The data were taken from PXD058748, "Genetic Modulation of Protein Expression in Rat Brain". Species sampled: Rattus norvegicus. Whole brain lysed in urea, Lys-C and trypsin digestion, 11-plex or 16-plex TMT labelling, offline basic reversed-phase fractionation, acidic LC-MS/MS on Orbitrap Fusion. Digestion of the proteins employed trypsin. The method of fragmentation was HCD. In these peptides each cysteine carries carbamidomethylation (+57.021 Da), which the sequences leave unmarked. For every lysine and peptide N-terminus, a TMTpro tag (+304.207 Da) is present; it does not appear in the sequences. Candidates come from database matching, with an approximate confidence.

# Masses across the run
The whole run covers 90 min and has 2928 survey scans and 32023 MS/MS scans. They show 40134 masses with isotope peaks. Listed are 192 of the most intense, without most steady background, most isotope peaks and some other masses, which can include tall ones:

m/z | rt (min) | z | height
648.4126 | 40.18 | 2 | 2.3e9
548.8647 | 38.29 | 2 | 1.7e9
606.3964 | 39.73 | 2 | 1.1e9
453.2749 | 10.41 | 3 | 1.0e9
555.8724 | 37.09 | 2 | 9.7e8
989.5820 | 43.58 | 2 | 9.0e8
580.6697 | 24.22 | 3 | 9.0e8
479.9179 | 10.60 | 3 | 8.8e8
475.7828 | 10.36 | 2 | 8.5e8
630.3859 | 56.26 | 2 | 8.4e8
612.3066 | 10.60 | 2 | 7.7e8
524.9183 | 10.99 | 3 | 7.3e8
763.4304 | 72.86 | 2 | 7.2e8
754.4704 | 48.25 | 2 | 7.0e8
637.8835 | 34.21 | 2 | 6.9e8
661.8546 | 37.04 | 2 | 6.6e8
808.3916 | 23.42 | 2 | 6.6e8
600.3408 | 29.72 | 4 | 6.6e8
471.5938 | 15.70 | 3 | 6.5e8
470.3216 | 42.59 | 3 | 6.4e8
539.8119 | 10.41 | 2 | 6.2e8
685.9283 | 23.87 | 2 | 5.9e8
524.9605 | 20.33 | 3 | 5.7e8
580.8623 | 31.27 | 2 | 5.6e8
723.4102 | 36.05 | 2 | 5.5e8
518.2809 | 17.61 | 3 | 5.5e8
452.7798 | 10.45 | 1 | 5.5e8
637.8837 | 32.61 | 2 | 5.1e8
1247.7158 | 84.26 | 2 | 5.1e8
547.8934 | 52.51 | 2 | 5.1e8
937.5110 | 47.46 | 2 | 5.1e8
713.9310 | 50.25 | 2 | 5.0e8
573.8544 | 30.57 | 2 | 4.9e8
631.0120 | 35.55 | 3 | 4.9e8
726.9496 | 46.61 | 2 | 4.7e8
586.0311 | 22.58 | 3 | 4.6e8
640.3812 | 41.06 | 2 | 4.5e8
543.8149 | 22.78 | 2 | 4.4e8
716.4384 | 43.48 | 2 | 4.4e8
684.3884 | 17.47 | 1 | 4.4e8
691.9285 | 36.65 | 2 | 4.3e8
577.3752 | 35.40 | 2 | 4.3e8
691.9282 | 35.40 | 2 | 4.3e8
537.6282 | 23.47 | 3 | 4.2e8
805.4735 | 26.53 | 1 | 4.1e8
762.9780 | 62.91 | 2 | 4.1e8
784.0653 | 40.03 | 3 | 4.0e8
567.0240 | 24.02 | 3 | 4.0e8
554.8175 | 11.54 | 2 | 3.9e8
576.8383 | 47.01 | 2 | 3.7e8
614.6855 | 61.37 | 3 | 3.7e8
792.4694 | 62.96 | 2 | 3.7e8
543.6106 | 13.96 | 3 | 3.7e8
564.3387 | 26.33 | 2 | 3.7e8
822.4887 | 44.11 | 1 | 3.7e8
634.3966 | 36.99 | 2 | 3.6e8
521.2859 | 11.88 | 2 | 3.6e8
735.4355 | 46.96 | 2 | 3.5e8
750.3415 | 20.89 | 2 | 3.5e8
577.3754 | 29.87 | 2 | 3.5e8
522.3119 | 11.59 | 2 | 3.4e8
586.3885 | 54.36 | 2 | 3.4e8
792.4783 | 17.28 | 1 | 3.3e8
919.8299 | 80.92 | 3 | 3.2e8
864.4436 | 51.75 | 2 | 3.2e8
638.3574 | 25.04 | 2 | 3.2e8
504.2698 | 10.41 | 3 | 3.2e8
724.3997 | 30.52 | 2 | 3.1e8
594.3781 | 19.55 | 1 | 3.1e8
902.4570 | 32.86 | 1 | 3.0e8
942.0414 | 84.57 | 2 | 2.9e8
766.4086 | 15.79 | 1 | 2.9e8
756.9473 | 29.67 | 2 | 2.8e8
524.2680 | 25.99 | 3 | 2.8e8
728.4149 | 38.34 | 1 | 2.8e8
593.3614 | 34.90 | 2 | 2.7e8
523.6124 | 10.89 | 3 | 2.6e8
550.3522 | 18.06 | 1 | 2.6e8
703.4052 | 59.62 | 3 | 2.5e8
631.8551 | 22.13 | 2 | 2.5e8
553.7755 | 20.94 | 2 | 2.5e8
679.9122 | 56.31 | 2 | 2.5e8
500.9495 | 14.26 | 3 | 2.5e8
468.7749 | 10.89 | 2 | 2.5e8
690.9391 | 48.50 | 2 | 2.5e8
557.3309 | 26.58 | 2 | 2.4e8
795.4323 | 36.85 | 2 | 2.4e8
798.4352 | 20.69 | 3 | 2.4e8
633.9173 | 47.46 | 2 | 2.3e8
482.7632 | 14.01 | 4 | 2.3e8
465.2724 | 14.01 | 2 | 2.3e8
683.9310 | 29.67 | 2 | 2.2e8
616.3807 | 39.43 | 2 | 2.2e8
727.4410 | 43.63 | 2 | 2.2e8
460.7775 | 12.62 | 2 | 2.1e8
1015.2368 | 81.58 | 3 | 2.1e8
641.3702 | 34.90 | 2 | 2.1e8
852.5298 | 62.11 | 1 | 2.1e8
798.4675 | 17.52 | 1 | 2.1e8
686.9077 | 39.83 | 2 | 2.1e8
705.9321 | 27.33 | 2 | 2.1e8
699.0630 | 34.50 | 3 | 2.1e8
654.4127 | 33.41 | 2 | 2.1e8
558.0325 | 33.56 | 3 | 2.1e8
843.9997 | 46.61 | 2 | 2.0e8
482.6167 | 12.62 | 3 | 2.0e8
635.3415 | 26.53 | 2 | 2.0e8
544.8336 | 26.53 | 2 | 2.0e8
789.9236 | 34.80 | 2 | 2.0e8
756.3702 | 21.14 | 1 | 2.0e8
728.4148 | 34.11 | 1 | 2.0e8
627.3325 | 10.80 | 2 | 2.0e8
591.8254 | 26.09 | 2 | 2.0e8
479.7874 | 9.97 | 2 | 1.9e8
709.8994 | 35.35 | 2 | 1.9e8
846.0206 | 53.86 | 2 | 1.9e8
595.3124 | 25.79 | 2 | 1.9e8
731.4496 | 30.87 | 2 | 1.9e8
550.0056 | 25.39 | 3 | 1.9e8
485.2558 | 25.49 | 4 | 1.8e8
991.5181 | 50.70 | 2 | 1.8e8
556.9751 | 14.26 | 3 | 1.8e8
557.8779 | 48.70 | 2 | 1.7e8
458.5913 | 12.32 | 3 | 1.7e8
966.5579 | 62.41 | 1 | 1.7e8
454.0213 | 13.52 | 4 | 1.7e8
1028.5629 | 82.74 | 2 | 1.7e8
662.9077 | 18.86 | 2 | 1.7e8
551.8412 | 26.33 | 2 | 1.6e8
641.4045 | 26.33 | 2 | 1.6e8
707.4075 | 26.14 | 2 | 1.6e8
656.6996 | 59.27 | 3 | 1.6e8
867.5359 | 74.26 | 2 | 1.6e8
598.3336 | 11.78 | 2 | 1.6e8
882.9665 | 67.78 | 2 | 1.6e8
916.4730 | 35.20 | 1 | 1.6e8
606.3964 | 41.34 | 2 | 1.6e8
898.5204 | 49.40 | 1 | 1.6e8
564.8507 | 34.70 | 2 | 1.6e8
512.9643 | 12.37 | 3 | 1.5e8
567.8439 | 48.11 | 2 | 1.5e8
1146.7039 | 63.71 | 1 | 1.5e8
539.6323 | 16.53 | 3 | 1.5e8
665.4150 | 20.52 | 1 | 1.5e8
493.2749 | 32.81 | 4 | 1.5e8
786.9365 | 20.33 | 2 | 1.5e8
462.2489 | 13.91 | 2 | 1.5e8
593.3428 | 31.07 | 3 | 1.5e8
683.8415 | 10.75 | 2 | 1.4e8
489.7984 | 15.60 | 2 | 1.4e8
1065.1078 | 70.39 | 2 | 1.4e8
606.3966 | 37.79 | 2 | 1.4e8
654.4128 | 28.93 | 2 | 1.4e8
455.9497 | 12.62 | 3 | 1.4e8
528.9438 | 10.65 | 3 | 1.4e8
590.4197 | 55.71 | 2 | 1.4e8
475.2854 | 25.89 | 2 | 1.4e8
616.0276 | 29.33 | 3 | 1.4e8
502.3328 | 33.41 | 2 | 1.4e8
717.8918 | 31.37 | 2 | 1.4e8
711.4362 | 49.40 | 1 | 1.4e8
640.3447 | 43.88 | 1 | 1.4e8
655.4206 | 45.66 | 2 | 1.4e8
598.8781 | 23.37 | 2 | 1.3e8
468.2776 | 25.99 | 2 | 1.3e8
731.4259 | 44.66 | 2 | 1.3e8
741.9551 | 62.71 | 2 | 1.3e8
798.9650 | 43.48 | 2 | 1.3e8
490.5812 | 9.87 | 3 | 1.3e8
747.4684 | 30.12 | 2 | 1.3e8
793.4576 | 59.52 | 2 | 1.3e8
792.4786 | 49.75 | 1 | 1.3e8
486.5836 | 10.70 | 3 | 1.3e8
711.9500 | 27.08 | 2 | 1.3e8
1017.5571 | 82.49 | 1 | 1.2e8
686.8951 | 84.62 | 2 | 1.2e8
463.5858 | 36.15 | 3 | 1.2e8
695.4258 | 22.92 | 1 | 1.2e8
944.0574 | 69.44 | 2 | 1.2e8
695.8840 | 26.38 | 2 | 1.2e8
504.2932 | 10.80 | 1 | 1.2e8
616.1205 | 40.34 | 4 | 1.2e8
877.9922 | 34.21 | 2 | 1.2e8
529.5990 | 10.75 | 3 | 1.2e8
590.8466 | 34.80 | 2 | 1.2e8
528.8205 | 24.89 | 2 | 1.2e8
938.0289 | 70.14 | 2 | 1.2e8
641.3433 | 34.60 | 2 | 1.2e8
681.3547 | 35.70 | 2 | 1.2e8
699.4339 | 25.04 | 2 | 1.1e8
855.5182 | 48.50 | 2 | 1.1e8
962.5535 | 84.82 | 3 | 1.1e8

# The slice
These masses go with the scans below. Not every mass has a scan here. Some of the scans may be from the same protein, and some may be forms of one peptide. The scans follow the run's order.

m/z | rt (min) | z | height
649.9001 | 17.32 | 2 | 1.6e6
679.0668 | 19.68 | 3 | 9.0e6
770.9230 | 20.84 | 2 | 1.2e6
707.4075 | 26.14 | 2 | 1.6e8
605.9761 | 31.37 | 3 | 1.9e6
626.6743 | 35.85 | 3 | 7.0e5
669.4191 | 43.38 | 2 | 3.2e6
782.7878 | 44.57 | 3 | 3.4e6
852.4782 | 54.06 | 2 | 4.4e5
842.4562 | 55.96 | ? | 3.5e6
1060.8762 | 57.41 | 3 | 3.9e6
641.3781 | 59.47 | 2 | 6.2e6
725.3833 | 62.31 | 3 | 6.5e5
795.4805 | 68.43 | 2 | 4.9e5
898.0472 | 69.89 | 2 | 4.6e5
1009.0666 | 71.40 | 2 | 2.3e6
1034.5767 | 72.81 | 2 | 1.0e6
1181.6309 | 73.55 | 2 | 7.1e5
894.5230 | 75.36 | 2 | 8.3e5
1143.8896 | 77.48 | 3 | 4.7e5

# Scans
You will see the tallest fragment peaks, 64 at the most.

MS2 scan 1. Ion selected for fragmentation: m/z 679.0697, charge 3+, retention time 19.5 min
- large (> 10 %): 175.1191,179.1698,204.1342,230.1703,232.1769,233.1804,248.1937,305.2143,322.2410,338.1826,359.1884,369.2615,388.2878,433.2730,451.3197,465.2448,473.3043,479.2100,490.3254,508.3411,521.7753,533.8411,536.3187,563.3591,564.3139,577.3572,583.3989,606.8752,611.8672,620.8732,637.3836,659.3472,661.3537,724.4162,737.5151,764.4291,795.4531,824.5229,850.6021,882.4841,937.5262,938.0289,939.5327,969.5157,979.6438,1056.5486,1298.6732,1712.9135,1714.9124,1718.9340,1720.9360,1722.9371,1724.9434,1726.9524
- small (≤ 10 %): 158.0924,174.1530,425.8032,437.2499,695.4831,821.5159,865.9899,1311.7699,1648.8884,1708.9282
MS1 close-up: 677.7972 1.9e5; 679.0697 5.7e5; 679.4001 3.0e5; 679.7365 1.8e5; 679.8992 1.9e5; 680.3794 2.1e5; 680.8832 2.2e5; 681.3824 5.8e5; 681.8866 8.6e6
Marked peaks:
- 451.3197: y1 +K
- 508.3411: y2 +G
- 637.3836: y3 +E
- 724.4162: y4 +S
- 795.4531: y5 +A
- 882.4841: y6 +S
- 969.5157: y7 +S
- 1056.5486: y8 +S
- 1298.6732: y10 +LE
- 737.5151: b1 +K
- 369.2615: b1 2+
- 850.6021: b2 +L
- 425.8032: b2 2+
- 979.6438: b3 +E
- 490.3254: b3 2+
- 533.8411: b4 2+ +S
- 577.3572: b5 2+ +S
- 620.8732: b6 2+ +S
- 1311.7699: b7 +A
- 764.4291: b9 2+ +SE
- 611.8672: b6-H2O 2+
- 305.2143: intact tag
Possible identities:
- KLESSSASEGK, 0.99
Source protein: Caskin-1 (Caskin1, Q8VHK2)

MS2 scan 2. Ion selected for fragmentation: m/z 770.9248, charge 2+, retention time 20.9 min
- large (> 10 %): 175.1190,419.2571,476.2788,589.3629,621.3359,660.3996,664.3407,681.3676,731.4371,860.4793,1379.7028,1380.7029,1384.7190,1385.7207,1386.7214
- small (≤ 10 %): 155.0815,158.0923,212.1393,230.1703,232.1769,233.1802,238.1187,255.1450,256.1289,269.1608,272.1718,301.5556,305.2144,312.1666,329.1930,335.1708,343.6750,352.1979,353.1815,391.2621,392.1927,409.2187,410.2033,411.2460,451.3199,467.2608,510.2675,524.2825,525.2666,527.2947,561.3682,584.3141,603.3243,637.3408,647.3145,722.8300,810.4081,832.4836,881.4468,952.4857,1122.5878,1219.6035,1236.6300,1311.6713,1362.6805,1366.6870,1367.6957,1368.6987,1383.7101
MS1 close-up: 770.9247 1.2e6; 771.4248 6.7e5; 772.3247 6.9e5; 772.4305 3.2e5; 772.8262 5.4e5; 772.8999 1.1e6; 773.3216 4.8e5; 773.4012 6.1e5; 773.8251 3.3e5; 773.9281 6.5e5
Marked peaks:
- 175.1190: y1 +R
- 272.1718: y2 +P
- 329.1930: y3 +G
- 527.2947: y5 +PT
- 584.3141: y6 +G
- 681.3676: y7 +P
- 810.4081: y8 +E
- 881.4468: y9 +A
- 952.4857: y10 +A
- 1122.5878: y12 +GL
- 419.2571: b1 +N
- 476.2788: b2 +G
- 589.3629: b3 +L
- 660.3996: b4 +A
- 731.4371: b5 +A
- 860.4793: b6 +E
- 158.0923: y1-NH3
- 255.1450: y2-NH3
- 312.1666: y3-NH3
- 510.2675: y5-NH3
- 664.3407: y7-NH3
- 524.2825: y11-H2O 2+
- 391.2621: a1
- 561.3682: a3
- 832.4836: a6
- 155.0815: PG internal
- 238.1187: GPT-H2O internal
- 256.1289: GPT internal
- 353.1815: PGPT internal
- 410.2033: PGPTG internal
- 305.2144: intact tag
Possible identities:
- NGLAAEPGPTGPR, 0.99
Source protein: Sphingosine-1-phosphate phosphatase 1 (Sgpp1, Q99P55)

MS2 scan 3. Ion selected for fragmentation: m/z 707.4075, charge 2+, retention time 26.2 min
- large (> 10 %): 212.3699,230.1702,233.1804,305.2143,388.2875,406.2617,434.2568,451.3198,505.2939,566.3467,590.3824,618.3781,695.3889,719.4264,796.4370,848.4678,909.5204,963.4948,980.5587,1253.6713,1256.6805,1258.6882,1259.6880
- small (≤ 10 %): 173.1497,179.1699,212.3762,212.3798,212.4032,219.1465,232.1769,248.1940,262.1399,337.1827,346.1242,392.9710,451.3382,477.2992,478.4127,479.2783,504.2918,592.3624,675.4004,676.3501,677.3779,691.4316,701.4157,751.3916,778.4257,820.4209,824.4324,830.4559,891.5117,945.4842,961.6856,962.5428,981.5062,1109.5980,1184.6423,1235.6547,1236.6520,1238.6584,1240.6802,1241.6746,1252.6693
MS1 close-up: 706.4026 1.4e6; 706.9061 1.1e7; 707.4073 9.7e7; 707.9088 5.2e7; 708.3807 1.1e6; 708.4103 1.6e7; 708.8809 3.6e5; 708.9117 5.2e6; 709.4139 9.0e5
Marked peaks:
- 451.3198: y1 +K
- 566.3467: y2 +D
- 695.3889: y3 +E
- 796.4370: y4 +T
- 909.5204: y5 +L
- 980.5587: y6 +A
- 434.2568: b1 +E
- 505.2939: b2 +A
- 618.3781: b3 +L
- 719.4264: b4 +T
- 848.4678: b5 +E
- 963.4948: b6 +D
- 677.3779: y3-H2O
- 778.4257: y4-H2O
- 891.5117: y5-H2O
- 962.5428: y6-H2O
- 701.4157: b4-H2O
- 830.4559: b5-H2O
- 945.4842: b6-H2O
- 406.2617: a1
- 477.2992: a2
- 590.3824: a3
- 691.4316: a4
- 346.1242: TED internal
- 305.2143: intact tag
Possible identities:
- EALTEDK, 0.99
Source protein: Ubiquitin-like modifier-activating enzyme 1 (Uba1, Q5U300)

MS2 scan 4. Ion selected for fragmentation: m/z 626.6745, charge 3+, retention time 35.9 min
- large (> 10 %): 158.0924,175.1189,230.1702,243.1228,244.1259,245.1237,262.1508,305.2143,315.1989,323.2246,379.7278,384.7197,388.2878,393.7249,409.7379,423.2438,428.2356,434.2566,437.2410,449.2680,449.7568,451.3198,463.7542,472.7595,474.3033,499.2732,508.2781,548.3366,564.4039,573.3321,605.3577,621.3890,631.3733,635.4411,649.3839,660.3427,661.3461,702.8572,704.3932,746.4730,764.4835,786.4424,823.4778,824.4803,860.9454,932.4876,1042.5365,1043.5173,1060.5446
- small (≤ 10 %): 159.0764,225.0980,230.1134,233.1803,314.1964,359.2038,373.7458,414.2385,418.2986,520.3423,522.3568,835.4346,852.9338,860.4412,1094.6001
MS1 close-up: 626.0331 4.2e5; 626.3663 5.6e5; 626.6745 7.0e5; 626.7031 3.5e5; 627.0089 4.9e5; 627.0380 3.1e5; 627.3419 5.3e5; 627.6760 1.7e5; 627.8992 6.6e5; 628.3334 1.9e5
Marked peaks:
- 175.1189: y1 +R
- 262.1508: y2 +S
- 474.3033: y4 +IV
- 704.3932: y6 +TE
- 835.4346: y7 +M
- 932.4876: y8 +P
- 1060.5446: y9 +Q
- 434.2566: b1 +E
- 409.7379: b4 2+ +RLD
- 702.8572: b9 2+
- 158.0924: y1-NH3
- 245.1237: y2-NH3
- 1042.5365: y9-H2O
- 1043.5173: y9-NH3
- 573.3321: b2-NH3
- 305.2143: intact tag
Possible identities:
- ERLDQPMTEIVSR, 0.99
Source protein: Ubiquitin-like modifier-activating enzyme 1 (Uba1, Q5U300)

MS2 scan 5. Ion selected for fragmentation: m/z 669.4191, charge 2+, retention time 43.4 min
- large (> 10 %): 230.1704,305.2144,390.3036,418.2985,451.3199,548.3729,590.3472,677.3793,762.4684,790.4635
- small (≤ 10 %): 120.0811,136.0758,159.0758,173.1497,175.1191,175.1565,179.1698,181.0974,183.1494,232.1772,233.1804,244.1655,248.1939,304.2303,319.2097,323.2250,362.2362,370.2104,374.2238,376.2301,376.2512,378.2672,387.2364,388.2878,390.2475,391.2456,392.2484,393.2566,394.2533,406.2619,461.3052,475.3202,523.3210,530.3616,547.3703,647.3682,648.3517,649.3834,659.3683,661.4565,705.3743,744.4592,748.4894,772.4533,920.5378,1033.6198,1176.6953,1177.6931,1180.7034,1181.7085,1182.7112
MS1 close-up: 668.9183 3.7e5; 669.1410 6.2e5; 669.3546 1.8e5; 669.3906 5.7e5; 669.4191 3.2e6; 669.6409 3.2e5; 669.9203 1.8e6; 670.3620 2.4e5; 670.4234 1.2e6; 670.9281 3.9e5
Marked peaks:
- 451.3199: y1 +K
- 548.3729: y2 +P
- 661.4565: y3 +I
- 748.4894: y4 +S
- 920.5378: y6 +GD
- 418.2985: b1 +L
- 475.3202: b2 +G
- 590.3472: b3 +D
- 677.3793: b4 +S
- 790.4635: b5 +I
- 530.3616: y2-H2O
- 659.3683: b4-H2O
- 772.4533: b5-H2O
- 390.3036: a1
- 649.3834: a4
- 762.4684: a5
- 305.2144: intact tag
Possible identities:
- LGDSIPK, 0.99
Source protein: Kinesin-like protein KIF1B (Kif1b, O88658)

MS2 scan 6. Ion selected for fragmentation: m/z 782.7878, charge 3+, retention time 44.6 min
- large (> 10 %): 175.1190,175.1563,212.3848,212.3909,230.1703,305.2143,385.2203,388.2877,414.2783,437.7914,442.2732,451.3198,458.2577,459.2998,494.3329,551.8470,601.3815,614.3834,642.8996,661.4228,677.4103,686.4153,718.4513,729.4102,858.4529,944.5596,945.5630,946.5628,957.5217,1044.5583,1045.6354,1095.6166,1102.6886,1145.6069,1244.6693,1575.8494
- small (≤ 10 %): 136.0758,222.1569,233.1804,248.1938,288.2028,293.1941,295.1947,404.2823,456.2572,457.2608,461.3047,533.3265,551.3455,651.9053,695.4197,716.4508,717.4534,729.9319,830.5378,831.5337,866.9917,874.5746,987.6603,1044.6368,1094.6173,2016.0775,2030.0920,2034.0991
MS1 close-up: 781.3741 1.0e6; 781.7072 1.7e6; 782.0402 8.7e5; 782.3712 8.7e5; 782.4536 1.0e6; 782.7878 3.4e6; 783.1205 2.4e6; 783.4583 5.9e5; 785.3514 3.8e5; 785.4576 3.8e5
Marked peaks:
- 451.3198: y1 +K
- 614.3834: y2 +Y
- 729.4102: y3 +D
- 858.4529: y4 +E
- 957.5217: y5 +V
- 1044.5583: y6 +S
- 1145.6069: y7 +T
- 1244.6693: y8 +V
- 442.2732: b1 +H
- 874.5746: b2 +K
- 437.7914: b2 2+
- 987.6603: b3 +L
- 494.3329: b3 2+
- 1102.6886: b4 +D
- 551.8470: b4 2+
- 601.3815: b5 2+ +V
- 651.9053: b6 2+ +T
- 695.4197: b7 2+ +S
- 866.9917: b10 2+ +VED
- 642.8996: b6-H2O 2+
- 686.4153: b7-H2O 2+
- 414.2783: a1
- 661.4228: KLD internal
- 136.0758: Y immonium
- 305.2143: intact tag
Possible identities:
- HKLDVTSVEDYK, 0.99
Source protein: T-complex protein 1 subunit epsilon (Cct5, Q68FQ0)

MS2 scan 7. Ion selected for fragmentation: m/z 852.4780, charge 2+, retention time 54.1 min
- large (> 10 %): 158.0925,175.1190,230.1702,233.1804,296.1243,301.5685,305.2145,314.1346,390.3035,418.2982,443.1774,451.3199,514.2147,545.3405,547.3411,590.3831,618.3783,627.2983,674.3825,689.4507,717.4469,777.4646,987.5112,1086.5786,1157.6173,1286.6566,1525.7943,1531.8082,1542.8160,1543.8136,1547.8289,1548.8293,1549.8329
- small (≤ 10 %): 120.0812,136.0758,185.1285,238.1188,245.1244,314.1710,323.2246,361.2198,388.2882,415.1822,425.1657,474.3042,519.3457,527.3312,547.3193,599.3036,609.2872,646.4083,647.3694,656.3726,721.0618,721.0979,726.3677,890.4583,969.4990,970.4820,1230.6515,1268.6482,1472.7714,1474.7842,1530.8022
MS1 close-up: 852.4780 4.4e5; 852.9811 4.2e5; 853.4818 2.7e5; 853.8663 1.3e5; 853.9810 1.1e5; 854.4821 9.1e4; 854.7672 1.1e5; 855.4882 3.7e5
Marked peaks:
- 175.1190: y1 +R
- 361.2198: y3 +VS
- 474.3042: y4 +L
- 545.3405: y5 +A
- 674.3825: y6 +E
- 890.4583: y8 +SE
- 987.5112: y9 +P
- 1086.5786: y10 +V
- 1157.6173: y11 +A
- 1286.6566: y12 +E
- 418.2982: b1 +L
- 547.3411: b2 +E
- 618.3783: b3 +A
- 717.4469: b4 +V
- 1230.6515: b9
- 158.0925: y1-NH3
- 245.1244: y2-NH3
- 527.3312: y5-H2O
- 656.3726: y6-H2O
- 969.4990: y9-H2O
- 970.4820: y9-NH3
- 1268.6482: y12-H2O
- 390.3035: a1
- 519.3457: a2
- 590.3831: a3
- 689.4507: a4
- 185.1285: AL internal
- 296.1243: PSE-H2O internal
- 314.1346: PSE internal
- 314.1710: EAL internal
- 443.1774: PSEE internal
- 514.2147: PSEEA internal
- 627.2983: PSEEAL internal
- 305.2145: intact tag
Possible identities:
- LEAVPSEEALVSR, 0.99
Source protein: ATP-binding cassette sub-family A member 7 (Abca7, Q7TNJ2)

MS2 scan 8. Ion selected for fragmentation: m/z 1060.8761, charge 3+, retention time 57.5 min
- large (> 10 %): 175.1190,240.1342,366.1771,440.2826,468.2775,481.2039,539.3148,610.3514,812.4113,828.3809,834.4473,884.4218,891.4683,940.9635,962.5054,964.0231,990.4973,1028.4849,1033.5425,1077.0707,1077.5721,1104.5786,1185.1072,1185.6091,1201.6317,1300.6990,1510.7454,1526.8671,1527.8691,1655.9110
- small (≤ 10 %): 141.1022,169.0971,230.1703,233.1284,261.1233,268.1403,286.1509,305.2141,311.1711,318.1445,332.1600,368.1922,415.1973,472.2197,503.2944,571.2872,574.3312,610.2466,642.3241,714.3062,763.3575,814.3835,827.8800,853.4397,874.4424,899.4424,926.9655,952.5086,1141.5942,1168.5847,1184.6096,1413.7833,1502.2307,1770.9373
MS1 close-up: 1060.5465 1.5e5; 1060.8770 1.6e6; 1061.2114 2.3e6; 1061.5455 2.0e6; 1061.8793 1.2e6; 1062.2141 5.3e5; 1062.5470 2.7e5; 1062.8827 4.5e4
Marked peaks:
- 175.1190: y1 +R
- 503.2944: y4 +TVQ
- 574.3312: y5 +A
- 834.4473: y7 +PY
- 891.4683: y8 +G
- 962.5054: y9 +A
- 1033.5425: y10 +A
- 1104.5786: y11 +A
- 1201.6317: y12 +P
- 1300.6990: y13 +V
- 1413.7833: y14 +L
- 1526.8671: y15 +L
- 1655.9110: y16 +E
- 1770.9373: y17 +D
- 964.0231: y18 2+ +R
- 1077.0707: y20 2+ +PE
- 1141.5942: y21 2+ +E
- 1185.1072: y22 2+ +S
- 468.2775: b1 +Y
- 539.3148: b2 +A
- 610.3514: b3 +A
- 812.4113: b5 +SD
- 899.4424: b6 +S
- 1028.4849: b7 +E
- 763.3575: b11 2+
- 827.8800: b12 2+ +E
- 884.4218: b13 2+ +L
- 940.9635: b14 2+ +L
- 990.4973: b15 2+ +V
- 286.1509: y2-NH3
- 874.4424: y8-NH3
- 1184.6096: y12-NH3
- 440.2826: a1
- 141.1022: PA-CO internal
- 169.0971: PA internal
- 233.1284: PY-CO internal
- 240.1342: PAA internal
- 261.1233: PY internal
- 311.1711: PAAA internal
- 318.1445: GPY internal
- 332.1600: PYA internal
- 368.1922: PAAAG internal
- 305.2141: intact tag
- 828.3809: b12 2+ isotope
- 1077.5721: y20 2+ isotope
- 1185.6091: y22 2+ isotope
- 1527.8691: y15 isotope
Possible identities:
- YAASDSEPERDELLVPAAAGPYATVQR, 0.99
Source protein: Caskin-1 (Caskin1, Q8VHK2)

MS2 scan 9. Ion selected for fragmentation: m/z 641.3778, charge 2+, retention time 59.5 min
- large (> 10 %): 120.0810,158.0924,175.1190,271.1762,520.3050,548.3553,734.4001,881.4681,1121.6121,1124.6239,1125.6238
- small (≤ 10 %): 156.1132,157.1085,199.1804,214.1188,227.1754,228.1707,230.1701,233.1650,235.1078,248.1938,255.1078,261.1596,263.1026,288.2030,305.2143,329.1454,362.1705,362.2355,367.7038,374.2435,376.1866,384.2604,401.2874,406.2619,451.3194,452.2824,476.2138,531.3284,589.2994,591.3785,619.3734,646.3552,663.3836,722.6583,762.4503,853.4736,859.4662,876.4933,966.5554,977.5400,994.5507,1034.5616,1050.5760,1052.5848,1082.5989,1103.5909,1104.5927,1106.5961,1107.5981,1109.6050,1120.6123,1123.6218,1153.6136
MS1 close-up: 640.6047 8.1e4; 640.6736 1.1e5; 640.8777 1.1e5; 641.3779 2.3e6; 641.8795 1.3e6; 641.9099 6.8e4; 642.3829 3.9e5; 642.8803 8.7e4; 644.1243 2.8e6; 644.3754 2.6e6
Marked peaks:
- 175.1190: y1 +R
- 288.2030: y2 +L
- 401.2874: y3 +L
- 548.3553: y4 +F
- 663.3836: y5 +D
- 762.4503: y6 +V
- 876.4933: y7 +N
- 406.2619: b1 +T
- 520.3050: b2 +N
- 619.3734: b3 +V
- 734.4001: b4 +D
- 881.4681: b5 +F
- 994.5507: b6 +L
- 157.1085: y1-H2O
- 158.0924: y1-NH3
- 271.1762: y2-NH3
- 384.2604: y3-NH3
- 531.3284: y4-NH3
- 646.3552: y5-NH3
- 859.4662: y7-NH3
- 591.3785: a3
- 853.4736: a5
- 966.5554: a6
- 199.1804: LL-CO internal
- 214.1188: NV internal
- 227.1754: LL internal
- 233.1650: FL-CO internal
- 235.1078: DF-CO internal
- 261.1596: FL internal
- 263.1026: DF internal
- 329.1454: NVD internal
- 362.1705: VDF internal
- 374.2435: FLL internal
- 376.1866: DFL internal
- 476.2138: NVDF internal
- 120.0810: F immonium
- 305.2143: intact tag
Possible identities:
- TNVDFLLR, 0.99
Source protein: Methylcrotonoyl-CoA carboxylase subunit alpha, mitochondrial (Mccc1, Q5I0C3)

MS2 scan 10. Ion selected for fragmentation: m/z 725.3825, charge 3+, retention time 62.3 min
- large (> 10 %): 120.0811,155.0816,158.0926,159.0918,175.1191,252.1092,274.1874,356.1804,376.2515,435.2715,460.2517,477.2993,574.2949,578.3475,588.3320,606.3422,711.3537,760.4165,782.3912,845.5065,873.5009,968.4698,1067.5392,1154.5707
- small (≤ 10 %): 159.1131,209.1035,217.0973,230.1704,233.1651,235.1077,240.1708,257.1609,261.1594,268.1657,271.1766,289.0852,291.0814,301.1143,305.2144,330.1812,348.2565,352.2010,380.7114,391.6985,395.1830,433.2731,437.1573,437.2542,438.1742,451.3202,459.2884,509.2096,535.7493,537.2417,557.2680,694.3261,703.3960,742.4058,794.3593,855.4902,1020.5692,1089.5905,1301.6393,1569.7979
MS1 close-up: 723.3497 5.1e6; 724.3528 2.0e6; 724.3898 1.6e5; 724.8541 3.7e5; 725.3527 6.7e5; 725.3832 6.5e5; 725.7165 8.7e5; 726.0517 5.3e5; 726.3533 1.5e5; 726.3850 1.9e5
Marked peaks:
- 175.1191: y1 +R
- 274.1874: y2 +V
- 460.2517: y4 +GE
- 574.2949: y5 +N
- 711.3537: y6 +H
- 356.1804: y6 2+
- 782.3912: y7 +A
- 391.6985: y7 2+
- 968.4698: y8 +W
- 1067.5392: y9 +V
- 1154.5707: y10 +S
- 1301.6393: y11 +F
- 376.2515: b1 +A
- 477.2993: b2 +T
- 606.3422: b3 +E
- 703.3960: b4 +P
- 760.4165: b5 +G
- 873.5009: b6 +L
- 1020.5692: b7 +F
- 158.0926: y1-NH3
- 257.1609: y2-NH3
- 557.2680: y5-NH3
- 694.3261: y6-NH3
- 459.2884: b2-H2O
- 588.3320: b3-H2O
- 742.4058: b5-H2O
- 855.4902: b6-H2O
- 1089.5905: b8-H2O
- 348.2565: a1
- 578.3475: a3
- 845.5065: a6
- 155.0816: PG internal
- 209.1035: AH internal
- 217.0973: FS-H2O internal
- 233.1651: LF-CO internal
- 235.1077: FS internal
- 252.1092: HN internal
- 261.1594: LF internal
- 268.1657: PGL internal
- 301.1143: NGE internal
- 395.1830: WAH internal
- 438.1742: HNGE internal
- 120.0811: F immonium
- 159.0918: W immonium
- 305.2144: intact tag
Possible identities:
- ATEPGLFSVWAHNGEVR, 0.99
Source protein: RCG49451 (Pcdhb17, A6J374)

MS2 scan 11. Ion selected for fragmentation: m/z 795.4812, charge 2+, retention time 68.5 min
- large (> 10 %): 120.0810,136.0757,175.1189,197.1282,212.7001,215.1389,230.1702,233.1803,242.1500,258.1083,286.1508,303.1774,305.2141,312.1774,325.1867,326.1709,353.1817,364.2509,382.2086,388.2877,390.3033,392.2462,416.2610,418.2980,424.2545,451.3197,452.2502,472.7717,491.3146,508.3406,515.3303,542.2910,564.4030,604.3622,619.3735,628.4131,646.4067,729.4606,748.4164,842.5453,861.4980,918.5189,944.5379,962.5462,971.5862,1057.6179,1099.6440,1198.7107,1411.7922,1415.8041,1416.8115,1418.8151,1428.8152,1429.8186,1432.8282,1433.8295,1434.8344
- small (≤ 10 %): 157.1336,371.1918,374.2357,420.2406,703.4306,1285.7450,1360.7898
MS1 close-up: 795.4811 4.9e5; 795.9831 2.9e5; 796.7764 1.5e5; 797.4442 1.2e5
Marked peaks:
- 175.1189: y1 +R
- 303.1774: y2 +Q
- 416.2610: y3 +L
- 515.3303: y4 +V
- 628.4131: y5 +I
- 729.4606: y6 +T
- 842.5453: y7 +L
- 971.5862: y8 +E
- 1099.6440: y9 +Q
- 1198.7107: y10 +V
- 392.2462: b1 +S
- 491.3146: b2 +V
- 619.3735: b3 +Q
- 748.4164: b4 +E
- 861.4980: b5 +L
- 962.5462: b6 +T
- 286.1508: y2-NH3
- 944.5379: b6-H2O
- 1057.6179: b7-H2O
- 364.2509: a1
- 353.1817: QEL-H2O internal
- 371.1918: QEL internal
- 305.2141: intact tag
Possible identities:
- SVQELTIVLQR, 0.99
Source protein: RING-type E3 ubiquitin transferase (Rc3h2, A6JET0)

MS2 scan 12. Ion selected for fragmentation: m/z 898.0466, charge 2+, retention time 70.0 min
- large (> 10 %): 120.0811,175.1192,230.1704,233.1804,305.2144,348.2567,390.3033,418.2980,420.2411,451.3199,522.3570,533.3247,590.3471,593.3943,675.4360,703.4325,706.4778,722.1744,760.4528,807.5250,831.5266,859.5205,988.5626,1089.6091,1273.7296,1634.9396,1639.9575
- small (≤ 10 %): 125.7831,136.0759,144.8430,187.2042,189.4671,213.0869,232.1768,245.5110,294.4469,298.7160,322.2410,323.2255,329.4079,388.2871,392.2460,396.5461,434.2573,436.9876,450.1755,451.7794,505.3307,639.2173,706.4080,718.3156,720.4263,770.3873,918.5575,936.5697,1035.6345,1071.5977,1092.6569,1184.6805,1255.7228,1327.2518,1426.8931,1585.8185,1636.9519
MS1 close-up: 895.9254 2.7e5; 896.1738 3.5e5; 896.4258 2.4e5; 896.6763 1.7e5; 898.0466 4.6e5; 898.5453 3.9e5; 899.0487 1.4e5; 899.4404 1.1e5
Marked peaks:
- 451.3199: y1 +K
- 522.3570: y2 +A
- 593.3943: y3 +A
- 706.4778: y4 +L
- 807.5250: y5 +T
- 936.5697: y6 +E
- 1035.6345: y7 +V
- 1092.6569: y8 +G
- 420.2411: b1 +D
- 533.3247: b2 +L
- 590.3471: b3 +G
- 703.4325: b4 +L
- 760.4528: b5 +G
- 859.5205: b6 +V
- 988.5626: b7 +E
- 1089.6091: b8 +T
- 1273.7296: b10 +LA
- 918.5575: y6-H2O
- 1071.5977: b8-H2O
- 1184.6805: b9-H2O
- 1255.7228: b10-H2O
- 392.2460: a1
- 505.3307: a2
- 675.4360: a4
- 831.5266: a6
- 305.2144: intact tag
Possible identities:
- DLGLGVETLAAK, 0.99
Source protein: RCG49451 (Pcdhb17, A6J374)

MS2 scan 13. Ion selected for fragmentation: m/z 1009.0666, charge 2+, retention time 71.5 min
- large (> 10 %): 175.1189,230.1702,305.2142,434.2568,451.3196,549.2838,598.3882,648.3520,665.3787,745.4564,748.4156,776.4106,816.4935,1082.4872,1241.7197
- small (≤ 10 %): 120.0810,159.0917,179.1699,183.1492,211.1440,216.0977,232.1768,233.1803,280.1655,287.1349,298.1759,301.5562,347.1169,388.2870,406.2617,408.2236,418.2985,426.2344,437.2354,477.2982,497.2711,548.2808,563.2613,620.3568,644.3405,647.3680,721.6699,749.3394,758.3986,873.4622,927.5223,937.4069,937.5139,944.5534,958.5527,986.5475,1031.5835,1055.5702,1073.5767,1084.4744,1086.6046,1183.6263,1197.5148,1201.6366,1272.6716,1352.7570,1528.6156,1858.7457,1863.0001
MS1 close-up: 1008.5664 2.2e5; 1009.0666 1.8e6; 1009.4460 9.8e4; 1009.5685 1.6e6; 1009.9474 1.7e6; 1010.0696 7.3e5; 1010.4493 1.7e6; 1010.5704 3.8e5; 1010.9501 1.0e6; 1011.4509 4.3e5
Marked peaks:
- 451.3196: y1 +K
- 598.3882: y2 +F
- 745.4564: y3 +F
- 816.4935: y4 +A
- 944.5534: y5 +Q
- 1031.5835: y6 +S
- 1241.7197: y8 +PL
- 434.2568: b1 +E
- 549.2838: b2 +D
- 648.3520: b3 +V
- 776.4106: b4 +Q
- 873.4622: b5 +P
- 986.5475: b6 +L
- 1073.5767: b7 +S
- 1201.6366: b8 +Q
- 1272.6716: b9 +A
- 927.5223: y5-NH3
- 1352.7570: y9-NH3
- 758.3986: b4-H2O
- 1055.5702: b7-H2O
- 1183.6263: b8-H2O
- 406.2617: a1
- 620.3568: a3
- 748.4156: a4
- 958.5527: a6
- 183.1492: PL-CO internal
- 211.1440: PL internal
- 216.0977: SQ internal
- 280.1655: PLS-H2O internal
- 287.1349: SQA internal
- 298.1759: PLS internal
- 426.2344: QPLS internal
- 497.2711: PLSQA internal
- 644.3405: PLSQAF internal
- 120.0810: F immonium
- 305.2142: intact tag
Possible identities:
- EDVQPLSQAFFK, 0.99
Source protein: ATP-binding cassette, subfamily A (ABC1), member 8a (Abca8a, D3ZCF8)
Probable co-eluting peptide: GESEDDFWWCIDR/2 at m/z 1009.95, with y1 175.1189, y4 563.2613, y5 749.3394, b6 937.4069, y7 1082.4872, b7 1084.4744, y8 1197.5148, y11 1528.6156

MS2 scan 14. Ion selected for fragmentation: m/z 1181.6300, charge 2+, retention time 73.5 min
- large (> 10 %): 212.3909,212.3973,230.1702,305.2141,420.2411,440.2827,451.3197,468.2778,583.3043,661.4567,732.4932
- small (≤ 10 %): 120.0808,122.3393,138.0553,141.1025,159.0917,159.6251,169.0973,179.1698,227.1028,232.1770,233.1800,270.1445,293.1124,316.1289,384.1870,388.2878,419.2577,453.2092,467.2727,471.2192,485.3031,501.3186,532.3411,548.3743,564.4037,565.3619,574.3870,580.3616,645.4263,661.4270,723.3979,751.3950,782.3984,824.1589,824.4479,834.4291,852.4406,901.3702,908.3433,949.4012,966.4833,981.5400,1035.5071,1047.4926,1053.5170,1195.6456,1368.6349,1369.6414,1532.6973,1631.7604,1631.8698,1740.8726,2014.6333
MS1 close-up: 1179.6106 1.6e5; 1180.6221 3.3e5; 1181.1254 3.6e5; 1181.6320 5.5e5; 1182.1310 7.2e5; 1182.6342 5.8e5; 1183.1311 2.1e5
Marked peaks:
- 451.3197: y1 +K
- 564.4037: y2 +L
- 661.4567: y3 +P
- 732.4932: y4 +A
- 468.2778: b1 +Y
- 583.3043: b2 +D
- 751.3950: b4 +PA
- 852.4406: b5 +T
- 966.4833: b6 +N
- 1053.5170: b7 +S
- 1368.6349: b9 +WE
- 834.4291: b5-H2O
- 1035.5071: b7-H2O
- 440.2827: a1
- 723.3979: a4
- 824.4479: a5
- 141.1025: PA-CO internal
- 169.0973: PA internal
- 270.1445: PAT internal
- 293.1124: EY internal
- 316.1289: WE internal
- 384.1870: PATN internal
- 471.2192: PATNS internal
- 159.0917: W immonium
- 305.2141: intact tag
Possible identities:
- YDPATNSWEYVAPLK, 0.99
Source protein: Kelch-like protein 22 (Klhl22, D3ZZC3)

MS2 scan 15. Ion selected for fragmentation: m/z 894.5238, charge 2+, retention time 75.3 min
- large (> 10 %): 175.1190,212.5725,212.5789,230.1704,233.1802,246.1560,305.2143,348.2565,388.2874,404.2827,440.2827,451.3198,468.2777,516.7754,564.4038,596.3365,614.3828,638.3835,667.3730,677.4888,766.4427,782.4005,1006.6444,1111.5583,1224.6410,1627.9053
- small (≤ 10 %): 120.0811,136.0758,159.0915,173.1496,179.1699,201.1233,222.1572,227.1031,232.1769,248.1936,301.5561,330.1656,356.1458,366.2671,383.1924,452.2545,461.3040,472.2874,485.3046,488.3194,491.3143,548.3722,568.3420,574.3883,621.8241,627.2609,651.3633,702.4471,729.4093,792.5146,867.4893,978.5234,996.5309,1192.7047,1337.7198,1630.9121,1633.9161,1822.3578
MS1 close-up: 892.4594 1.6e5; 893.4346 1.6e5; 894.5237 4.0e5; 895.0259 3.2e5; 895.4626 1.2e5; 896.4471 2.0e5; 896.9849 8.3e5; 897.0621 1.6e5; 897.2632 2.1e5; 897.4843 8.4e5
Marked peaks:
- 451.3198: y1 +K
- 564.4038: y2 +L
- 677.4888: y3 +L
- 792.5146: y4 +D
- 1006.6444: y6 +IT
- 1192.7047: y8 +AD
- 468.2777: b1 +Y
- 596.3365: b2 +Q
- 667.3730: b3 +A
- 782.4005: b4 +D
- 996.5309: b6 +IT
- 1111.5583: b7 +D
- 1224.6410: b8 +L
- 1337.7198: b9 +L
- 978.5234: b6-H2O
- 440.2827: a1
- 568.3420: a2
- 330.1656: DIT internal
- 136.0758: Y immonium
- 305.2143: intact tag
Possible identities:
- YQADITDLLK, 0.99
Source protein: Metastasis-associated protein MTA1 (Mta1, Q62599)

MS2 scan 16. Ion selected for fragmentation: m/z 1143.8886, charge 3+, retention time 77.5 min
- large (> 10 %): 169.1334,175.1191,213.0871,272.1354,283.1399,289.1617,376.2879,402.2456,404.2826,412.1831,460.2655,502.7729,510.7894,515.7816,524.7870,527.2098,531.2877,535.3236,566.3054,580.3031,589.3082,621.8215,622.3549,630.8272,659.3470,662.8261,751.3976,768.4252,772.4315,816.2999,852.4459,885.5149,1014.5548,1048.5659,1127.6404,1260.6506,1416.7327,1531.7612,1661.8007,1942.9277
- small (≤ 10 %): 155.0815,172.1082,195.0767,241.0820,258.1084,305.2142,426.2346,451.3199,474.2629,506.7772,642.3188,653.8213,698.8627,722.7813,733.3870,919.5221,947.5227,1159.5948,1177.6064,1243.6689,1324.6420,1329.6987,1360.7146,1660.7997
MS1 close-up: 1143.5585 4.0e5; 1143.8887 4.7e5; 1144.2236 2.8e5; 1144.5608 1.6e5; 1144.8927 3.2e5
Marked peaks:
- 175.1191: y1 +R
- 289.1617: y2 +N
- 402.2456: y3 +L
- 531.2877: y4 +E
- 659.3470: y5 +Q
- 772.4315: y6 +L
- 885.5149: y7 +L
- 1014.5548: y8 +E
- 1127.6404: y9 +L
- 1329.6987: y11 +SD
- 1416.7327: y12 +S
- 1531.7612: y13 +D
- 1660.7997: y14 +E
- 1942.9277: y17 +PGQ
- 404.2826: b1 +V
- 535.3236: b2 +M
- 622.3549: b3 +S
- 751.3976: b4 +E
- 272.1354: y2-NH3
- 642.3188: y5-NH3
- 733.3870: b4-H2O
- 947.5227: b6-CH4SO
- 1048.5659: b7-CH4SO
- 1177.6064: b8-CH4SO
- 1324.6420: b9-CH4SO
- 376.2879: a1
- 283.1399: PGQ internal
- 412.1831: PGQE internal
- 527.2098: PGQED internal
- 305.2142: intact tag
- 1661.8007: y14 isotope
Possible identities:
- VMSEM(+15.99)LTEM(+15.99)VPGQEDSSDLELLQELNR, 0.99
Source protein: Target of myb1 like 2 membrane trafficking protein (Tom1l2, A0A8I5ZP70)

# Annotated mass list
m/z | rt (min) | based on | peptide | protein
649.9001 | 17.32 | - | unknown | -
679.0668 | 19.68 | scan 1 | KLESSSASEGK | Caskin1
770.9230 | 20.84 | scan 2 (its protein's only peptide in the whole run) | NGLAAEPGPTGPR | Sgpp1 (rests on one peptide)
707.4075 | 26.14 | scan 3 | EALTEDK | Uba1
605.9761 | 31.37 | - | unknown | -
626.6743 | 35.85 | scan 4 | ERLDQPMTEIVSR | Uba1
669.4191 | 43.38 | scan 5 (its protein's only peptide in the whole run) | LGDSIPK | Kif1b (rests on one peptide)
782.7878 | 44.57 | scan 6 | HKLDVTSVEDYK | Cct5
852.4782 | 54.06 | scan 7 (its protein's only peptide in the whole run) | LEAVPSEEALVSR | Abca7 (rests on one peptide)
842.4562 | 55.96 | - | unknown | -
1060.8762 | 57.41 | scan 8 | YAASDSEPERDELLVPAAAGPYATVQR | Caskin1
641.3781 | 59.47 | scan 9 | TNVDFLLR | Mccc1
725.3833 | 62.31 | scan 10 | ATEPGLFSVWAHNGEVR | Pcdhb17
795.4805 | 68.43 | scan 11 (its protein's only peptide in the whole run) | SVQELTIVLQR | Rc3h2 (rests on one peptide)
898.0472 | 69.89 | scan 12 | DLGLGVETLAAK | Pcdhb17
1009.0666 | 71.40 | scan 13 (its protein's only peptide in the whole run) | EDVQPLSQAFFK | Abca8a (rests on one peptide)
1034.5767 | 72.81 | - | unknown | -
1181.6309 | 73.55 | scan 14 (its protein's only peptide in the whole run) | YDPATNSWEYVAPLK | Klhl22 (rests on one peptide)
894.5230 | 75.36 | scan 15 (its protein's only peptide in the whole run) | YQADITDLLK | Mta1 (rests on one peptide)
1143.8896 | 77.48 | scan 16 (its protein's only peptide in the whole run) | VMSEM(+15.99)LTEM(+15.99)VPGQEDSSDLELLQELNR | Tom1l2 (rests on one peptide)

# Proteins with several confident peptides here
- Scans 1 and 8: 2 peptides of Caskin-1 (Caskin1, Q8VHK2). These scans cover residues 464-474 and 887-913 of its 1430 residues.
- Scans 3 and 4: 2 peptides of Ubiquitin-like modifier-activating enzyme 1 (Uba1, Q5U300). These scans cover residues 437-443 and 1009-1021 of its 1058 residues.
- Scans 10 and 12: 2 peptides of RCG49451 (Pcdhb17, A6J374). These scans cover residues 51-62 and 609-625 of its 792 residues.